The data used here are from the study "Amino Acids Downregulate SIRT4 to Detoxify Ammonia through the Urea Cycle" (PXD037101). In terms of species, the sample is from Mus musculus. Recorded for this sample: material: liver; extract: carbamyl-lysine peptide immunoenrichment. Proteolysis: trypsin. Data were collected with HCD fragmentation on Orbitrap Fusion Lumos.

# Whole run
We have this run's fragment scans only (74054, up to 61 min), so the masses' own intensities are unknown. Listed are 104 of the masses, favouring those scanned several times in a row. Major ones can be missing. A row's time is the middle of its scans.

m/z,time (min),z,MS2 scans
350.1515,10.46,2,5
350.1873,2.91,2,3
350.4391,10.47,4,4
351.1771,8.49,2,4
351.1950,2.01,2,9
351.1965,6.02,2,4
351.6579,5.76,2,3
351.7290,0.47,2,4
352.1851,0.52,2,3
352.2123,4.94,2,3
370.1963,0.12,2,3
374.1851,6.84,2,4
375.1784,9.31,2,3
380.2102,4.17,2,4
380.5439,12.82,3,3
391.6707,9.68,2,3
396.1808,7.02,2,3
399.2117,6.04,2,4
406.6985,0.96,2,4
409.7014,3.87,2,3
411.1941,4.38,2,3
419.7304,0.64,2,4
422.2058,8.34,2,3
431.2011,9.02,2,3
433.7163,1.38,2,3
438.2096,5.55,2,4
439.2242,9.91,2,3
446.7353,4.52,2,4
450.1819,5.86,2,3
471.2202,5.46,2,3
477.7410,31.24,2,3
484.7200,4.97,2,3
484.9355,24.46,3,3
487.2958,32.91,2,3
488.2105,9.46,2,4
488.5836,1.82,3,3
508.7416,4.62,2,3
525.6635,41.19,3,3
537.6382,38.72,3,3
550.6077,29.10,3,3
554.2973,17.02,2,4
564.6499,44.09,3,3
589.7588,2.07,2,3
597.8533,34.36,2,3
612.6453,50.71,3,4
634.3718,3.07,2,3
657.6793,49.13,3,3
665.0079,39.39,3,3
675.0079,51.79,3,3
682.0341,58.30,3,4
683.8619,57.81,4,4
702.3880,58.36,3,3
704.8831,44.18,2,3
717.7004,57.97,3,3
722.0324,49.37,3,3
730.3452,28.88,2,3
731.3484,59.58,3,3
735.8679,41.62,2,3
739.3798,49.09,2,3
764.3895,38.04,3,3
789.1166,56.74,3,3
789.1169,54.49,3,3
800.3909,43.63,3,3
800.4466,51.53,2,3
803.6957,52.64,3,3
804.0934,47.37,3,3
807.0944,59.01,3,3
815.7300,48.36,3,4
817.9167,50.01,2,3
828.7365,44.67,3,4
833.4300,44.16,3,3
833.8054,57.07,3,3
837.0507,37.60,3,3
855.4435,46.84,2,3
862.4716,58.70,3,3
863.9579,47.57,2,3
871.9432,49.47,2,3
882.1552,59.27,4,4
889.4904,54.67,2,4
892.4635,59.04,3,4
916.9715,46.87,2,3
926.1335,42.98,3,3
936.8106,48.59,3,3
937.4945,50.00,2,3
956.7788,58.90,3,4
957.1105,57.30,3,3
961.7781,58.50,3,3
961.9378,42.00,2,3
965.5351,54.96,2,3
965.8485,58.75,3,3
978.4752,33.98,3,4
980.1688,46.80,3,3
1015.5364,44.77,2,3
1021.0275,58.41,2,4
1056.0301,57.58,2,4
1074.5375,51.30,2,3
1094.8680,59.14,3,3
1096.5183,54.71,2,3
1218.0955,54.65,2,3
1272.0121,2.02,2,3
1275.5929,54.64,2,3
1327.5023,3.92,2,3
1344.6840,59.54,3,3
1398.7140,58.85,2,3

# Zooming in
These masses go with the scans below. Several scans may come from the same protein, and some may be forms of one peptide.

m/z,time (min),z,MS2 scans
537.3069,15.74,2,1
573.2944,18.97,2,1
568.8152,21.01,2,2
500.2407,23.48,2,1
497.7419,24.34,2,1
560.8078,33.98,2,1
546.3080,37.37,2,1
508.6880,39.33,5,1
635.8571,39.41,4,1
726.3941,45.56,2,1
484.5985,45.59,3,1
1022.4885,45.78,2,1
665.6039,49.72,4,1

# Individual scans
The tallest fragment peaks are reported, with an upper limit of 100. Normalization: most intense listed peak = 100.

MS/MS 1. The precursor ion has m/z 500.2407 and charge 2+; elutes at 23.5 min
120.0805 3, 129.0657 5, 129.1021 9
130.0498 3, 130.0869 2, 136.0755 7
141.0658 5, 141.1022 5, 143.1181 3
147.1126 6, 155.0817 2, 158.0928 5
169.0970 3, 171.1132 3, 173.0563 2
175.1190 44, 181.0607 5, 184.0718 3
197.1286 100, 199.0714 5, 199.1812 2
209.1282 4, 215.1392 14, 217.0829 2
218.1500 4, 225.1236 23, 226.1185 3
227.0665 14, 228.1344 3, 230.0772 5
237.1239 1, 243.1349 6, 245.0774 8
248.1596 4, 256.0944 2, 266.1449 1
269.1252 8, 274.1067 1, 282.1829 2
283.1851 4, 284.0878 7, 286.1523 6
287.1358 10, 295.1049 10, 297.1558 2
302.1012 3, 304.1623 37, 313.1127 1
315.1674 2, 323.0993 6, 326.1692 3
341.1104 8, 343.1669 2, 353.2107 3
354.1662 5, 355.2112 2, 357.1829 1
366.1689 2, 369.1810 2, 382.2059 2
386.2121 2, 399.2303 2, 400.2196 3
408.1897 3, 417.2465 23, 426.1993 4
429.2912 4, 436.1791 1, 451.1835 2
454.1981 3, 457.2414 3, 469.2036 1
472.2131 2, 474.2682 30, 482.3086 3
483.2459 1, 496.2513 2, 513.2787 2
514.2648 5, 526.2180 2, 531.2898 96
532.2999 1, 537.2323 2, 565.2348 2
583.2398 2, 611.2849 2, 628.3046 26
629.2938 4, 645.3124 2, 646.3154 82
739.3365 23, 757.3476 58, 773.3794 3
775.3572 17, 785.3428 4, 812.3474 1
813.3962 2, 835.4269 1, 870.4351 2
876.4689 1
Labelled peaks: 143.1181 internal GL-CO | 158.0928 y1-NH3 | 171.1132 internal GL | 173.0563 internal DG | 175.1190 y1 | 199.0714 internal E[Dehydrated]D-CO | 215.1392 a2 | 225.1236 b2-H2O | 227.0665 internal E[Dehydrated]D | 228.1344 internal GGL | 230.0772 internal DGG | 243.1349 b2 | 266.1449 y5²⁺ | 284.0878 internal E[Dehydrated]DG | 286.1523 y2-H2O | 287.1358 y2-NH3 | 304.1623 y2 | 326.1692 a3 | 341.1104 internal E[Dehydrated]DGG | 354.1662 b3 | 399.2303 y3-H2O | 400.2196 y3-NH3 | 417.2465 y3 | 451.1835 b4-H2O | 457.2414 y4-NH3 | 474.2682 y4 | 513.2787 y5-H2O | 514.2648 y5-NH3 | 526.2180 b5 | 531.2898 y5 | 583.2398 b6 | 628.3046 y6-H2O | 629.2938 y6-NH3 | 646.3154 y6 | 739.3365 y7-H2O | 757.3476 y7 | 870.4351 y8
Peptide: ELE[Dehydrated]DGGLER
Chance of being right: 0.80
Lower-ranked matches: ELED[Dehydrated]GGLER - 0.10
The fragments leave the site open.

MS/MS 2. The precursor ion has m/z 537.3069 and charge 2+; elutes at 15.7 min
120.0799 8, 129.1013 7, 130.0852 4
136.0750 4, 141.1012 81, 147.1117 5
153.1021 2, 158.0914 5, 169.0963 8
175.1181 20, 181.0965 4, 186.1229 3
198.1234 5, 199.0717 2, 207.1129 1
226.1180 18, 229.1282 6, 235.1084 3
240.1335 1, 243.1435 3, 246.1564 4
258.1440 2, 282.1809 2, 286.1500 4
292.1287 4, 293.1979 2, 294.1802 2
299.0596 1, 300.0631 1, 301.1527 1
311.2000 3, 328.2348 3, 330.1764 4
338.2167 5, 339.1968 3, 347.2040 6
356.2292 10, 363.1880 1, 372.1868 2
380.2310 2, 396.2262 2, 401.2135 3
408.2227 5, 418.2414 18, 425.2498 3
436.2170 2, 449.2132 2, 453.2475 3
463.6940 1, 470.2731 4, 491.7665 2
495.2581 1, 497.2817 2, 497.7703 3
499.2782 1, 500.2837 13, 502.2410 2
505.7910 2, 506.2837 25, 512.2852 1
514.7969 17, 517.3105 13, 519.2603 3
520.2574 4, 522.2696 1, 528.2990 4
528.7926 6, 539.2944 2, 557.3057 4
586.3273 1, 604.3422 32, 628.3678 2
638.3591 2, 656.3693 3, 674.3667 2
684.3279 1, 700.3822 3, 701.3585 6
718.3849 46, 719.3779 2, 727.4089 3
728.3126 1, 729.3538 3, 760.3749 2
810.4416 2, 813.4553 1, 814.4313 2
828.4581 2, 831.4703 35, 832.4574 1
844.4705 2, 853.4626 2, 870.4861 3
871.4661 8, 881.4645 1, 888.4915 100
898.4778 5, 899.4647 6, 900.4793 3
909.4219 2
Labelled peaks: 158.0914 y1-NH3 | 175.1181 y1 | 186.1229 b1 | 226.1180 b2-NH3 | 229.1282 y2-NH3 | 240.1335 internal SVA-H2O | 243.1435 b2 | 246.1564 y2 | 258.1440 internal SVA | 301.1527 internal NSV | 328.2348 a3 | 330.1764 y3-NH3 | 338.2167 b3-H2O | 347.2040 y3 | 356.2292 b3 | 372.1868 internal GLNS | 401.2135 y4-NH3 | 418.2414 y4 | 453.2475 b4-NH3 | 470.2731 b4 | 500.2837 y5-NH3 | 517.3105 y5 | 528.2990 p-H2O²⁺ | 528.7926 p-NH3²⁺ | 539.2944 b5-H2O | 557.3057 b5 | 586.3273 y6-H2O | 604.3422 y6 | 638.3591 b6-H2O | 656.3693 b6 | 701.3585 y7-NH3 | 718.3849 y7 | 727.4089 b7 | 810.4416 b8-H2O | 813.4553 y8-H2O | 828.4581 b8 | 831.4703 y8 | 870.4861 y9-H2O | 871.4661 y9-NH3 | 888.4915 y9
Peptide: [Carbamidomethyl]-KGLNSVATAR
Chance of being right: 0.65
Lower-ranked matches: K[Carbamidomethyl]GLNSVATAR - 0.25
The fragments leave the site open.

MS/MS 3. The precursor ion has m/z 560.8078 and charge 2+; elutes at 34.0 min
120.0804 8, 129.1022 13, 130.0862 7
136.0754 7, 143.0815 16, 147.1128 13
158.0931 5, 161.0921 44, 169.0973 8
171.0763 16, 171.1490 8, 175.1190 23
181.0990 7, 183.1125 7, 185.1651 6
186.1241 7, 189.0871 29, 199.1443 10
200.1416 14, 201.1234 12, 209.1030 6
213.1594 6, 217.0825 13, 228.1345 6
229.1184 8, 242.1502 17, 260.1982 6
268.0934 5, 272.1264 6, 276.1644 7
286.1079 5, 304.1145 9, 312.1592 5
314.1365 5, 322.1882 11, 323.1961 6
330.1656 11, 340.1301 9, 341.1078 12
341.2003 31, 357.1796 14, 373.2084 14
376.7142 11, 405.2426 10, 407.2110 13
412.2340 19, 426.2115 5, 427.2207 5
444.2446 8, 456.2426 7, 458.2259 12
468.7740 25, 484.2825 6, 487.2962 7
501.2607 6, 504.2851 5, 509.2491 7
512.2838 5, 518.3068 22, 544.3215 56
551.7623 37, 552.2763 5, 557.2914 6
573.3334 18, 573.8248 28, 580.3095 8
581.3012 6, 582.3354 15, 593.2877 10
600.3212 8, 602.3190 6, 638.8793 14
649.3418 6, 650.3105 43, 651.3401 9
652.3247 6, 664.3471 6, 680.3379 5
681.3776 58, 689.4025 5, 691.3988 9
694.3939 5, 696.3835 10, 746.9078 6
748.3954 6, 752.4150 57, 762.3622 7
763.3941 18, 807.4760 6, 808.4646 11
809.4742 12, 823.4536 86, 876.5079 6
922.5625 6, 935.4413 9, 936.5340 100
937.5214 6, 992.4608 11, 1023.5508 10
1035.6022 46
Labelled peaks: 129.1022 y1-H2O | 130.0862 y1-NH3 | 147.1128 y1 | 314.1365 b3 | 373.2084 y3 | 427.2207 b4 | 444.2446 y4 | 512.2838 y9²⁺ | 581.3012 y5 | 694.3939 y6 | 748.3954 b7 | 807.4760 y7 | 1023.5508 y9
Peptide: PSEILHAPEK
Chance of being right: 0.75
Lower-ranked matches: none

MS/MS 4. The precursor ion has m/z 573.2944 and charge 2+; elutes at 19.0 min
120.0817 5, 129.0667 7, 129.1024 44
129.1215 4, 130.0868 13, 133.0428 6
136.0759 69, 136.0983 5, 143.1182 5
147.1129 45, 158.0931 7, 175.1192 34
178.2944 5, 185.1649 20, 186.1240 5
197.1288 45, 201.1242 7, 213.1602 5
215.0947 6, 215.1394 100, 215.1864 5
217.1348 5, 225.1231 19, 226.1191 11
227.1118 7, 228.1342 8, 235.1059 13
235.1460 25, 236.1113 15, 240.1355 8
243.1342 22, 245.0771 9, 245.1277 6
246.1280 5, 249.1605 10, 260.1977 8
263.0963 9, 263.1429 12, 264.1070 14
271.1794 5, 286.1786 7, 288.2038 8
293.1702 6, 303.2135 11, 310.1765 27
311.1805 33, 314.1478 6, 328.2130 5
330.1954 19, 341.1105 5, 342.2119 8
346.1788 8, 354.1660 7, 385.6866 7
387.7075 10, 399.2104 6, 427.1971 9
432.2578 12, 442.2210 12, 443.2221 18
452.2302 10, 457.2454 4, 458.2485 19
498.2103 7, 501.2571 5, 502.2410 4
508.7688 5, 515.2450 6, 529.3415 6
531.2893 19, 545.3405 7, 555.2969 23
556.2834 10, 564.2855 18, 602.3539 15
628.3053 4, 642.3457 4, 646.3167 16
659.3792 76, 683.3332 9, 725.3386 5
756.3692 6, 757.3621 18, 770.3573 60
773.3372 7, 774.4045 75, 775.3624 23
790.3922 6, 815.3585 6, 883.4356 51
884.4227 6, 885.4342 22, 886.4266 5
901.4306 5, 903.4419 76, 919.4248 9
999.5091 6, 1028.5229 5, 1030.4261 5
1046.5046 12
Labelled peaks: 129.1024 y1-H2O | 130.0868 y1-NH3 | 147.1129 y1 | 215.1394 a2 | 225.1231 b2-H2O | 228.1342 internal GGL | 243.1342 b2 | 293.1702 y5-NH3²⁺ | 303.2135 y2 | 330.1954 y6²⁺ | 354.1660 b3-H2O | 387.7075 y7²⁺ | 432.2578 y3 | 443.2221 y8-H2O²⁺ | 452.2302 y8²⁺ | 508.7688 y9²⁺ | 545.3405 y4 | 564.2855 p-H2O²⁺ | 602.3539 y5 | 642.3457 y6-NH3 | 659.3792 y6 | 774.4045 y7 | 885.4342 y8-H2O | 886.4266 y8-NH3 | 903.4419 y8 | 999.5091 y9-NH3
Peptide: ELEDGGLERK
Chance of being right: 0.99
Lower-ranked matches: none

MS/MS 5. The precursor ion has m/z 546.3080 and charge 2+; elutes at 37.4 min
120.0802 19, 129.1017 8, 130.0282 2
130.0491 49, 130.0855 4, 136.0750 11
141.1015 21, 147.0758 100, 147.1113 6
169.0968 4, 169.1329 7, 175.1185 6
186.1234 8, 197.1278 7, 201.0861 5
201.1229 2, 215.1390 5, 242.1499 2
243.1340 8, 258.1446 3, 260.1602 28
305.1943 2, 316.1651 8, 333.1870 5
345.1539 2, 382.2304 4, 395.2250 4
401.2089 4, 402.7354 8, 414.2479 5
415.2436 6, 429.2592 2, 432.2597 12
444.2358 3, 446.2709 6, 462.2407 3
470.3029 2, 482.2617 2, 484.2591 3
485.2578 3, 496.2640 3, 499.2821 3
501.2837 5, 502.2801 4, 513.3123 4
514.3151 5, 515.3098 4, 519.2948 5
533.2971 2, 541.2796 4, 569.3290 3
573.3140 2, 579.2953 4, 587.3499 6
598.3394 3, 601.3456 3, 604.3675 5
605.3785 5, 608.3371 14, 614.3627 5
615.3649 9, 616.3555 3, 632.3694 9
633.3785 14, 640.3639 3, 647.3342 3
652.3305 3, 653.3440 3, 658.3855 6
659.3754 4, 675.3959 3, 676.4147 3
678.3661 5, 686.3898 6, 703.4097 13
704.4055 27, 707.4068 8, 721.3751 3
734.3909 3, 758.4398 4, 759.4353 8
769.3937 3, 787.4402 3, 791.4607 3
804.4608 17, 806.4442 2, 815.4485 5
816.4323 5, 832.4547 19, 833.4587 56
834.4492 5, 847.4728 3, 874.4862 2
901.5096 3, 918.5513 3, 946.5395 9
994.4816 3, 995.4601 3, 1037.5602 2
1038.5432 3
Labelled peaks: 120.0802 imm(F) | 130.0491 y1-NH3 | 147.0758 y1 | 201.0861 internal AE | 201.1229 internal SL | 242.1499 y2-H2O | 243.1340 y2-NH3 | 260.1602 y2 | 305.1943 a2 | 316.1651 b2-NH3 | 333.1870 b2 | 414.2479 b3-H2O | 432.2597 b3 | 501.2837 b4-H2O | 519.2948 b4 | 573.3140 y5 | 614.3627 b5-H2O | 632.3694 b5 | 686.3898 b6-NH3 | 703.4097 b6 | 759.4353 y7 | 804.4608 a7 | 832.4547 b7
Peptide: K[Carbamidomethyl]FVSLAELQ
Chance of being right: 0.50
Lower-ranked matches: [Carbamidomethyl]-KFVSLAELQ - 0.40
The fragments leave the site open.

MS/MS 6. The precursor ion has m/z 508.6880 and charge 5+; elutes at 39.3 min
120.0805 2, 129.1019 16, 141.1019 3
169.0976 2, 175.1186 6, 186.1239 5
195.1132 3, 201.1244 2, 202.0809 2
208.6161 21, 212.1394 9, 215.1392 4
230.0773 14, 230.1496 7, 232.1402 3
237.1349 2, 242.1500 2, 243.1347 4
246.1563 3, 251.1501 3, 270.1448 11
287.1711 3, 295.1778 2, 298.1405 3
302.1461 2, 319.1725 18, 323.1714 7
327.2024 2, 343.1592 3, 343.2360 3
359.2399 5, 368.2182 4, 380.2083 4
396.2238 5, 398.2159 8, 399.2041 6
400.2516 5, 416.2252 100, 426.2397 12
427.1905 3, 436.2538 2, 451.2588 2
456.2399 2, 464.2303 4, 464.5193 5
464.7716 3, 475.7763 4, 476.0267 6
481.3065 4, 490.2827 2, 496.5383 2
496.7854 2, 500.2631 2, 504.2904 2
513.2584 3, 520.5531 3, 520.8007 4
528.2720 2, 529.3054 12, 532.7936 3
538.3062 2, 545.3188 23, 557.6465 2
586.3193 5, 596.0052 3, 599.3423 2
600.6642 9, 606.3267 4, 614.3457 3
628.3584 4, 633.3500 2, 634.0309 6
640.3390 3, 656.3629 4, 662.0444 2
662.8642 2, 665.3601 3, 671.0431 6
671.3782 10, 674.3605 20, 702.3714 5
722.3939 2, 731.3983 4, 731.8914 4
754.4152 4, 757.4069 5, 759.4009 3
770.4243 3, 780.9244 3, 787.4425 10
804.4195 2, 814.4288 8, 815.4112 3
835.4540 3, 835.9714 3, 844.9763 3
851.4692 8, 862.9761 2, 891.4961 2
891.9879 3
Labelled peaks: 120.0805 imm(F) | 175.1186 y1 | 195.1132 internal PP | 208.6161 y4²⁺ | 215.1392 internal IE-CO | 232.1402 y2 | 237.1349 internal HV | 242.1500 internal QL | 243.1347 internal IE | 251.1501 internal IH | 270.1448 b2-NH3 | 287.1711 b2 | 302.1461 y3-NH3 | 319.1725 y3 | 323.1714 internal PPQ | 398.2159 y4-H2O | 399.2041 y4-NH3 | 400.2516 b3 | 416.2252 y4 | 426.2397 y8²⁺ | 436.2538 internal PPQL | 490.2827 y9²⁺ | 529.3054 b4 | 532.7936 b9²⁺ | 538.3062 y14³⁺ | 586.3193 b5 | 596.0052 b15³⁺ | 599.3423 y11-H2O²⁺ | 606.3267 b10²⁺ | 614.3457 y16³⁺ | 628.3584 b16³⁺ | 640.3390 y6-NH3 | 662.8642 b11²⁺ | 671.0431 b17³⁺ | 671.3782 b17³⁺ 13C | 722.3939 b12-H2O²⁺ | 731.3983 b12²⁺ | 754.4152 y7 | 780.9244 b13²⁺ | 814.4288 b7 | 835.9714 b14-H2O²⁺ | 844.9763 b14²⁺ | 851.4692 y8
Peptide: TK[Carbamidomethyl]IEGLDIHFIHVKPPQLPSGR
Chance of being right: 0.50
Lower-ranked matches: [Carbamidomethyl]-TKIEGLDIHFIHVKPPQLPSGR - 0.20
The fragments leave the site open.

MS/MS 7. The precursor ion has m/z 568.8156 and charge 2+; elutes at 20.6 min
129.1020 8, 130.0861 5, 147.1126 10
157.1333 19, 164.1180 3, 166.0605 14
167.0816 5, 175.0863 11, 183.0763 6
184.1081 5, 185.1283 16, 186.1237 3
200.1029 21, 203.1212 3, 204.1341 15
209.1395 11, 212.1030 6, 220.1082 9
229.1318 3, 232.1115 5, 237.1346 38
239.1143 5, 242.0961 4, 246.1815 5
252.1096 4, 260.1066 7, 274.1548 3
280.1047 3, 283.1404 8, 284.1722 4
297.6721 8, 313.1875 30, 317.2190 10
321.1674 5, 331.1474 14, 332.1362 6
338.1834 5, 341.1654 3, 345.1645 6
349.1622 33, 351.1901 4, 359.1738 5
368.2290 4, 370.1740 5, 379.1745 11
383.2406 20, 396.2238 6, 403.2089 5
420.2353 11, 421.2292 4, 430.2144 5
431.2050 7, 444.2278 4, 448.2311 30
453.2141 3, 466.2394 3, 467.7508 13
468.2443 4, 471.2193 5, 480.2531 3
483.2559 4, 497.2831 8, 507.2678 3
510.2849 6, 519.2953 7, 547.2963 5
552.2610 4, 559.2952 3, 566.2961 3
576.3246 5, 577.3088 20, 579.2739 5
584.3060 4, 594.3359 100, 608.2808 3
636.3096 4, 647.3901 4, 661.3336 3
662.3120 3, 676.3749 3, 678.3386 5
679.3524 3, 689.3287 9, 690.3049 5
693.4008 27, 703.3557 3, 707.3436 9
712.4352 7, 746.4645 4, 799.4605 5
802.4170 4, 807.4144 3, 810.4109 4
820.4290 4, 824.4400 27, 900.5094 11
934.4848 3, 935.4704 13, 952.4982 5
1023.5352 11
Labelled peaks: 129.1020 y1-H2O | 130.0861 y1-NH3 | 147.1126 y1 | 157.1333 a2 | 185.1283 b2 | 246.1815 y2 | 297.6721 y5²⁺ | 313.1875 b3 | 349.1622 internal PNH | 359.1738 internal QMV | 383.2406 y3 | 430.2144 internal AQMV | 444.2278 b4 | 448.2311 internal VPNH | 468.2443 y8-NH3²⁺ | 480.2531 y4-NH3 | 497.2831 y4 | 577.3088 y5-NH3 | 594.3359 y5 | 676.3749 y6-NH3 | 693.4008 y6 | 807.4144 y7-NH3 | 824.4400 y7 | 935.4704 y8-NH3 | 952.4982 y8 | 1023.5352 y9
Peptide: IAQMVPNHVK
Chance of being right: 0.99
Lower-ranked matches: none

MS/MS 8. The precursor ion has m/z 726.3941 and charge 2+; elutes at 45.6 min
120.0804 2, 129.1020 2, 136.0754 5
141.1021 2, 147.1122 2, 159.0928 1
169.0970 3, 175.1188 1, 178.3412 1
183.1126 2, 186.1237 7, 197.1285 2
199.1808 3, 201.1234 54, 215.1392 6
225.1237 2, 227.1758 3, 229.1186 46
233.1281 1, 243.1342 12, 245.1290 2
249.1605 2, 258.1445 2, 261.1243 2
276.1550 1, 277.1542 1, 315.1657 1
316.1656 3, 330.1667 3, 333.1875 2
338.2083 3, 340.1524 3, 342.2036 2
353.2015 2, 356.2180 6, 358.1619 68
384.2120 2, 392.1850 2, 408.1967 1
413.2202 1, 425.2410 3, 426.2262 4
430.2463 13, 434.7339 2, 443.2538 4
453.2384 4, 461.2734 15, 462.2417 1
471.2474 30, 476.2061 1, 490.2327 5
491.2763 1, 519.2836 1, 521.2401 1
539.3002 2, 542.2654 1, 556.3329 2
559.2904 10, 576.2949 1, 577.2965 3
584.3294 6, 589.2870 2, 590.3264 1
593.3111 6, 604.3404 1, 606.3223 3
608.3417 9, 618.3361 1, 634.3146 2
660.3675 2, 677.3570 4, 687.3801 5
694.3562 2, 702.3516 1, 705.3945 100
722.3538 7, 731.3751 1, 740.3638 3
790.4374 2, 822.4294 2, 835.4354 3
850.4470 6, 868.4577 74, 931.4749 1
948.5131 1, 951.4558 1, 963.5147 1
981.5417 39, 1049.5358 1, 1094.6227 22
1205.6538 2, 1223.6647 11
Labelled peaks: 120.0804 imm(F) | 129.1020 y1-H2O | 136.0754 imm(Y) | 147.1122 y1 | 199.1808 internal LL-CO | 201.1234 a2 | 215.1392 internal LE-CO | 225.1237 internal LE-H2O | 227.1758 internal LL | 229.1186 b2 | 233.1281 internal YP-CO | 243.1342 internal LE | 245.1290 internal PF | 249.1605 internal LY-CO | 258.1445 y2-H2O | 261.1243 internal YP | 276.1550 y2 | 277.1542 internal LY | 315.1657 internal K[Carbamidomethyl]E | 330.1667 a3 | 338.2083 internal LEL-H2O | 340.1524 b3-H2O | 353.2015 y5²⁺ | 356.2180 internal LEL | 358.1619 b3 | 430.2463 internal PFK[Carbamidomethyl] | 434.7339 y6²⁺ | 443.2538 a4 | 453.2384 b4-H2O | 461.2734 y3 | 471.2474 b4 | 491.2763 y7²⁺ | 519.2836 internal ELLY | 539.3002 y8-NH3²⁺ | 556.3329 a5 | 559.2904 internal PFK[Carbamidomethyl]E | 584.3294 b5 | 590.3264 y4-H2O | 593.3111 internal YPFK[Carbamidomethyl] | 608.3417 y4 | 660.3675 y10-NH3²⁺ | 687.3801 y5-H2O | 705.3945 y5 | 850.4470 y6-H2O | 868.4577 y6 | 981.5417 y7 | 1094.6227 y8 | 1205.6538 y9-H2O | 1223.6647 y9
Peptide: DLELLYPFK[Carbamidomethyl]EK
Chance of being right: 0.75
Lower-ranked matches: none

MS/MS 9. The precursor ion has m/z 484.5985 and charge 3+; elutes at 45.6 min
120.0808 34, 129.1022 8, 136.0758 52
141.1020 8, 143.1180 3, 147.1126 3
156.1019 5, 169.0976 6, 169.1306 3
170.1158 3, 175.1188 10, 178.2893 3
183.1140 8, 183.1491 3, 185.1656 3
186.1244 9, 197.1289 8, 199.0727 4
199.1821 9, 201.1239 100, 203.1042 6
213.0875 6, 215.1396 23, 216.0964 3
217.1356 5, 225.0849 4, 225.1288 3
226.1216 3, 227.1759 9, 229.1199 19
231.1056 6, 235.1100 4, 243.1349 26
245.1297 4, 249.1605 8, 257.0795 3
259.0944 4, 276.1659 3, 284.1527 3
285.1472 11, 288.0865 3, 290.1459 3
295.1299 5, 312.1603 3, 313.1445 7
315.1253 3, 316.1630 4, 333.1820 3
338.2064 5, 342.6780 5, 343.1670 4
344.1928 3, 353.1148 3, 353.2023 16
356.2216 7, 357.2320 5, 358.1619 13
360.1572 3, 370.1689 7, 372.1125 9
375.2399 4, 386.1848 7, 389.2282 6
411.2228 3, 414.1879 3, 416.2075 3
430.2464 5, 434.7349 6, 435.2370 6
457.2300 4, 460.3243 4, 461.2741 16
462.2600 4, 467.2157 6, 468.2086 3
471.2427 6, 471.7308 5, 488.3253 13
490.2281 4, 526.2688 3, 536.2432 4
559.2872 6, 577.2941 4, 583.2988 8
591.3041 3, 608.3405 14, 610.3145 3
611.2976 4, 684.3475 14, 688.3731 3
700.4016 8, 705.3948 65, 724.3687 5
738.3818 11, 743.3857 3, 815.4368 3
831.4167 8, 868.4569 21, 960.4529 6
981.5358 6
Labelled peaks: 120.0808 imm(F) | 129.1022 y1-H2O | 136.0758 imm(Y) | 147.1126 y1 | 199.1821 internal LL-CO | 201.1239 a2 | 215.1396 internal LE-CO | 217.1356 internal PF-CO | 227.1759 internal LL | 229.1199 b2 | 243.1349 internal LE | 245.1297 internal PF | 338.2064 internal LEL-H2O | 344.1928 y5-H2O²⁺ | 353.2023 y5²⁺ | 356.2216 internal LEL | 358.1619 b3 | 430.2464 internal PFK[Carbamidomethyl] | 434.7349 y6²⁺ | 435.2370 y6²⁺ 13C | 461.2741 y3 | 471.2427 b4 | 559.2872 internal PFK[Carbamidomethyl]E | 591.3041 y4-NH3 | 608.3405 y4 | 688.3731 y5-NH3 | 705.3948 y5 | 868.4569 y6 | 981.5358 y7
Peptide: DLELLYPFK[Carbamidomethyl]EK
Chance of being right: 0.60
Lower-ranked matches: DLELLYPFKE[Carbamidomethyl]K - 0.05; DLELLYPFKEK[Carbamidomethyl] - 0.05
The fragments leave the site open.

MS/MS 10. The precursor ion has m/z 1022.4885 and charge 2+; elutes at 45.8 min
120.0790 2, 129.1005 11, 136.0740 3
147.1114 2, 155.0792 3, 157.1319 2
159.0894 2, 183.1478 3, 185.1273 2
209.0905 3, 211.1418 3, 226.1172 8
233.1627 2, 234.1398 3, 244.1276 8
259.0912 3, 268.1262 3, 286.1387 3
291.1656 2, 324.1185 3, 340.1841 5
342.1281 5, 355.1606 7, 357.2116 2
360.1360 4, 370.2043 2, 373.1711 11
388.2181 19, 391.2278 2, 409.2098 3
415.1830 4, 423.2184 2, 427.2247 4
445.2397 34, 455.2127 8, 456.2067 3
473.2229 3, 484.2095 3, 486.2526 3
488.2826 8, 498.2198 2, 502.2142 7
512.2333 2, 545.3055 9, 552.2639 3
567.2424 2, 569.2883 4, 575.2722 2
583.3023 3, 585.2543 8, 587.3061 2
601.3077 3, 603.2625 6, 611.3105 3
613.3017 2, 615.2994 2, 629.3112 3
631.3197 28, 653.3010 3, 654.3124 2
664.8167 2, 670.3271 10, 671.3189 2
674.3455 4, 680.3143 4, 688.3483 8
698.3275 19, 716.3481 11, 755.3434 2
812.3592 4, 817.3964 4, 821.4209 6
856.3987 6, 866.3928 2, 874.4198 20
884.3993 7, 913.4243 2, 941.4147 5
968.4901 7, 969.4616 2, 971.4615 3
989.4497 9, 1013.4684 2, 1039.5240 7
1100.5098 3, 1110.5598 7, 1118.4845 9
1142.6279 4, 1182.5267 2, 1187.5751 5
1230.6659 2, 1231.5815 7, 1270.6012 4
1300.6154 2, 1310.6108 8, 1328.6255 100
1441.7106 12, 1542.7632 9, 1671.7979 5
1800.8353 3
Labelled peaks: 129.1005 y1-H2O | 147.1114 y1 | 159.0894 imm(W) | 183.1478 internal LP-CO | 211.1418 internal LP | 226.1172 b2-H2O | 244.1276 b2 | 259.0912 internal EE | 291.1656 y3 | 340.1841 internal PLE | 355.1606 b3-H2O | 370.2043 y4-H2O | 373.1711 b3 | 388.2181 y4 | 415.1830 internal LEDG | 427.2247 y5-H2O | 445.2397 y5 | 455.2127 internal PLED | 473.2229 internal EETL | 502.2142 b4 | 512.2333 internal PLEDG | 585.2543 b5-H2O | 603.2625 b5 | 631.3197 y6 | 664.8167 y12²⁺ | 688.3483 a6 | 716.3481 b6 | 817.3964 y7 | 874.4198 y8 | 989.4497 y9 | 1118.4845 y10 | 1231.5815 y11 | 1310.6108 y12-H2O | 1328.6255 y12 | 1441.7106 y13 | 1542.7632 y14 | 1671.7979 y15 | 1800.8353 y16
Peptide: DKEETLPLEDGWWGPGSK
Chance of being right: 0.99
Lower-ranked matches: none

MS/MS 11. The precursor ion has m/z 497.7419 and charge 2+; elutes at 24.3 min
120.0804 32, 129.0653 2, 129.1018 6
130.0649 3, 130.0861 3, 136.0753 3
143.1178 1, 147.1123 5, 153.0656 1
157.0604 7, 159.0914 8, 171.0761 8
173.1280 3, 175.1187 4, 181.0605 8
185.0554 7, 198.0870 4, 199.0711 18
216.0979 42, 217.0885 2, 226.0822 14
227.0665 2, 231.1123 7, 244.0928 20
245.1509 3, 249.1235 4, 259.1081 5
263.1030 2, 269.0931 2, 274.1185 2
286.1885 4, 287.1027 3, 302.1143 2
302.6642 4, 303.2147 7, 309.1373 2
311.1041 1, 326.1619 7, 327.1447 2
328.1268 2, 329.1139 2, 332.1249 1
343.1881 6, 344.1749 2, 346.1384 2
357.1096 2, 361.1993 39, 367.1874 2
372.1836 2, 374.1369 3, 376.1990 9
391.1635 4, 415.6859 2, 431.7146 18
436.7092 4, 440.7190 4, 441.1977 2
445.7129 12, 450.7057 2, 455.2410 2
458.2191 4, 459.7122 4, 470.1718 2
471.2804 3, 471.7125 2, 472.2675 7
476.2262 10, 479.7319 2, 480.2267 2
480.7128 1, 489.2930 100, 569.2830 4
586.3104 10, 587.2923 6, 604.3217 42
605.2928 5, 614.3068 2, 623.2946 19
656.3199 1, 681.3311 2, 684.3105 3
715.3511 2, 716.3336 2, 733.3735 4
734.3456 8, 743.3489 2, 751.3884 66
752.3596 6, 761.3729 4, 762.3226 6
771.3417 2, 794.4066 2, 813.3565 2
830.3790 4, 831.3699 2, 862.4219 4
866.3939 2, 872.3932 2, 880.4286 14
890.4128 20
Labelled peaks: 120.0804 imm(F) | 129.1018 y1-H2O | 130.0861 y1-NH3 | 147.1123 y1 | 159.0914 imm(W) | 216.0979 a2 | 226.0822 b2-H2O | 227.0665 b2-NH3 | 244.0928 b2 | 263.1030 internal FD | 274.1185 internal DW-CO | 286.1885 y2-NH3 | 302.1143 internal DW | 302.6642 y4²⁺ | 303.2147 y2 | 343.1881 internal WR | 367.1874 y5-H2O²⁺ | 374.1369 b3-NH3 | 376.1990 y5²⁺ | 391.1635 b3 | 415.6859 b6-H2O²⁺ | 431.7146 y6-H2O²⁺ | 440.7190 y6²⁺ | 471.2804 y3-H2O | 472.2675 y3-NH3 | 489.2930 y3 | 586.3104 y4-H2O | 587.2923 y4-NH3 | 604.3217 y4 | 733.3735 y5-H2O | 751.3884 y5 | 862.4219 y6-H2O | 880.4286 y6
Peptide: NEFDWRK
Chance of being right: 0.99
Lower-ranked matches: none

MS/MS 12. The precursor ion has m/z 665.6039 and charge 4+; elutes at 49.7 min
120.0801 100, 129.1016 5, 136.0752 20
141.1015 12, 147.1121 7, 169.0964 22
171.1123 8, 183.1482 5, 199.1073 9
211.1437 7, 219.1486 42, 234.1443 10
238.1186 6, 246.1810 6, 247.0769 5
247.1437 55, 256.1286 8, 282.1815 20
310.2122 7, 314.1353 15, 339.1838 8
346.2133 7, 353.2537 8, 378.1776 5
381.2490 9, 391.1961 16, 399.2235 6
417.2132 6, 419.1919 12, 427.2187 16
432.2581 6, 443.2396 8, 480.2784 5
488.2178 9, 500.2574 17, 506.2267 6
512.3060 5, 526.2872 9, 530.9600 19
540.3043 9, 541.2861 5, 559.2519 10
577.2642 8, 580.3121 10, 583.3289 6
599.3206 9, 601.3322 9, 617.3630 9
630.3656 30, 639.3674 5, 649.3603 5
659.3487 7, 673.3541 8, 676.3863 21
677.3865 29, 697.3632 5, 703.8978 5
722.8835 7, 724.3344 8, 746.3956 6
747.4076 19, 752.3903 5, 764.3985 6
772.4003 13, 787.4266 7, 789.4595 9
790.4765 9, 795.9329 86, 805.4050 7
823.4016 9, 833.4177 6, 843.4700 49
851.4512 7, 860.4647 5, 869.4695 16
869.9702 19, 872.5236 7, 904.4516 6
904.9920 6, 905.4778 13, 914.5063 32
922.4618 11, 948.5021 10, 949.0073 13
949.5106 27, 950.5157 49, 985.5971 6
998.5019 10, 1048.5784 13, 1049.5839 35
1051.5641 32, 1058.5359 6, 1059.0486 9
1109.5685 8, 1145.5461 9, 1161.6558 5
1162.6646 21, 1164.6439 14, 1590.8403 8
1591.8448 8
Labelled peaks: 120.0801 imm(F) | 129.1016 y1-H2O | 136.0752 imm(Y) | 141.1015 internal AP-CO | 147.1121 y1 | 169.0964 internal AP | 171.1123 internal PT-CO | 199.1073 internal PT | 219.1486 a2 | 238.1186 internal PTG-H2O | 246.1810 y2 | 247.1437 b2 | 256.1286 internal PTG | 314.1353 internal PSE | 346.2133 b3 | 419.1919 internal PTGY | 427.2187 internal PSEI | 432.2581 y3 | 506.2267 internal PTGYS | 526.2872 y8²⁺ | 530.9600 y13³⁺ | 540.3043 internal PSEIL | 577.2642 internal PTGYSA | 583.3289 b6-H2O | 601.3322 b6 | 630.3656 y10-H2O²⁺ | 639.3674 y10²⁺ | 697.3632 internal PEK[Carbamidomethyl]WV | 703.8978 y11²⁺ | 746.3956 b7-H2O | 747.4076 y12²⁺ | 764.3985 b7 | 787.4266 y13-NH3²⁺ | 795.9329 y13²⁺ | 805.4050 b21³⁺ | 833.4177 b8-H2O | 843.4700 y6 | 860.4647 y14-H2O²⁺ | 869.4695 y14²⁺ | 869.9702 y14²⁺ 13C | 904.4516 b9-H2O | 904.9920 y15²⁺ | 914.5063 y7 | 922.4618 b9 | 948.5021 y16²⁺ | 949.0073 y16²⁺ 13C | 949.5106 y16²⁺ 13C2 | 1051.5641 y8 | 1058.5359 y18²⁺ | 1164.6439 y9 | 1590.8403 y13 | 1591.8448 y13 13C
Peptide: VFVPTGYSAFPSEILHAPEK[Carbamidomethyl]WVK
Chance of being right: 0.75
Lower-ranked matches: none

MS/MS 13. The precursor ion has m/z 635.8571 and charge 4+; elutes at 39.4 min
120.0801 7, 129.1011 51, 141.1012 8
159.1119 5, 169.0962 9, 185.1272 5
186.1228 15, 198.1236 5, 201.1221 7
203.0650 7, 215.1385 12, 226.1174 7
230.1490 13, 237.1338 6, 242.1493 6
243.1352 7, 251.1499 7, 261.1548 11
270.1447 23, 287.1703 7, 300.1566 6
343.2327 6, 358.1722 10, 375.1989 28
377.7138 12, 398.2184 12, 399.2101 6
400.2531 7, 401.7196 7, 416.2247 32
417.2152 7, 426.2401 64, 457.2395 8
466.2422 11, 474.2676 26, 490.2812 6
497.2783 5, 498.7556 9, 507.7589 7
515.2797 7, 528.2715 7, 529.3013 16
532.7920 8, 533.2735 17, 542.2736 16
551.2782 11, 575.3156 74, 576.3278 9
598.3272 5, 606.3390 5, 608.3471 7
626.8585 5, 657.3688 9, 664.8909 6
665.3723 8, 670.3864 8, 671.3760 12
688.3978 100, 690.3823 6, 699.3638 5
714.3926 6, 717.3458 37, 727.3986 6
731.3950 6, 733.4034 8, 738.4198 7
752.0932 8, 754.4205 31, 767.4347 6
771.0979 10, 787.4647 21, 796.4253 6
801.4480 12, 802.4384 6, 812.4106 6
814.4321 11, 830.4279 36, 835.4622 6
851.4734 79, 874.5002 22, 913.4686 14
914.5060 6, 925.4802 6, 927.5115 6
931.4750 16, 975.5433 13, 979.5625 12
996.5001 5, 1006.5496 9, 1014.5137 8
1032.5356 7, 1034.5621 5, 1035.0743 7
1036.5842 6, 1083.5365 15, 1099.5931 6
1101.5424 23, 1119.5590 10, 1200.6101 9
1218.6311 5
Labelled peaks: no ion series assigned
Peptide: unknown

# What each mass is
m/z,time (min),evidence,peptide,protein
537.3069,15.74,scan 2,[Carbamidomethyl]-KGLNSVATAR (site uncertain),Ephx1
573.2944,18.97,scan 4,ELEDGGLERK,Ephx1
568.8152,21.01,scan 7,IAQMVPNHVK,Ephx1
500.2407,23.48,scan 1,ELE[Dehydrated]DGGLER (site uncertain),Ephx1
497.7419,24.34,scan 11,NEFDWRK,Ephx1
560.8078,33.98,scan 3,PSEILHAPEK (uncertain),"Ephx1, if the peptide is right"
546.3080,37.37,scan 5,K[Carbamidomethyl]FVSLAELQ (site uncertain),Ephx1
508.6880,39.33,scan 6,TK[Carbamidomethyl]IEGLDIHFIHVKPPQLPSGR (uncertain),"Ephx1, if the peptide is right"
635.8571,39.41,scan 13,no label,-
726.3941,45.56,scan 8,DLELLYPFK[Carbamidomethyl]EK (uncertain),"Ephx1, if the peptide is right"
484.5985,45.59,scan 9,DLELLYPFK[Carbamidomethyl]EK (uncertain),"Ephx1, if the peptide is right"
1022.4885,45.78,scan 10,DKEETLPLEDGWWGPGSK,Ephx1
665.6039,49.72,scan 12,VFVPTGYSAFPSEILHAPEK[Carbamidomethyl]WVK (uncertain),"Ephx1, if the peptide is right"

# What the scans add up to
- Scans 1, 2, 4, 5, 7, 10 and 11: 7 peptides of Epoxide hydrolase 1 (Ephx1, Q9D379). These scans cover residues 22-39, 99-105, 197-206, 235-244, 339-348 and 447-455 of its 455 residues. Scans 3, 6, 8, 9 and 12 may belong here too.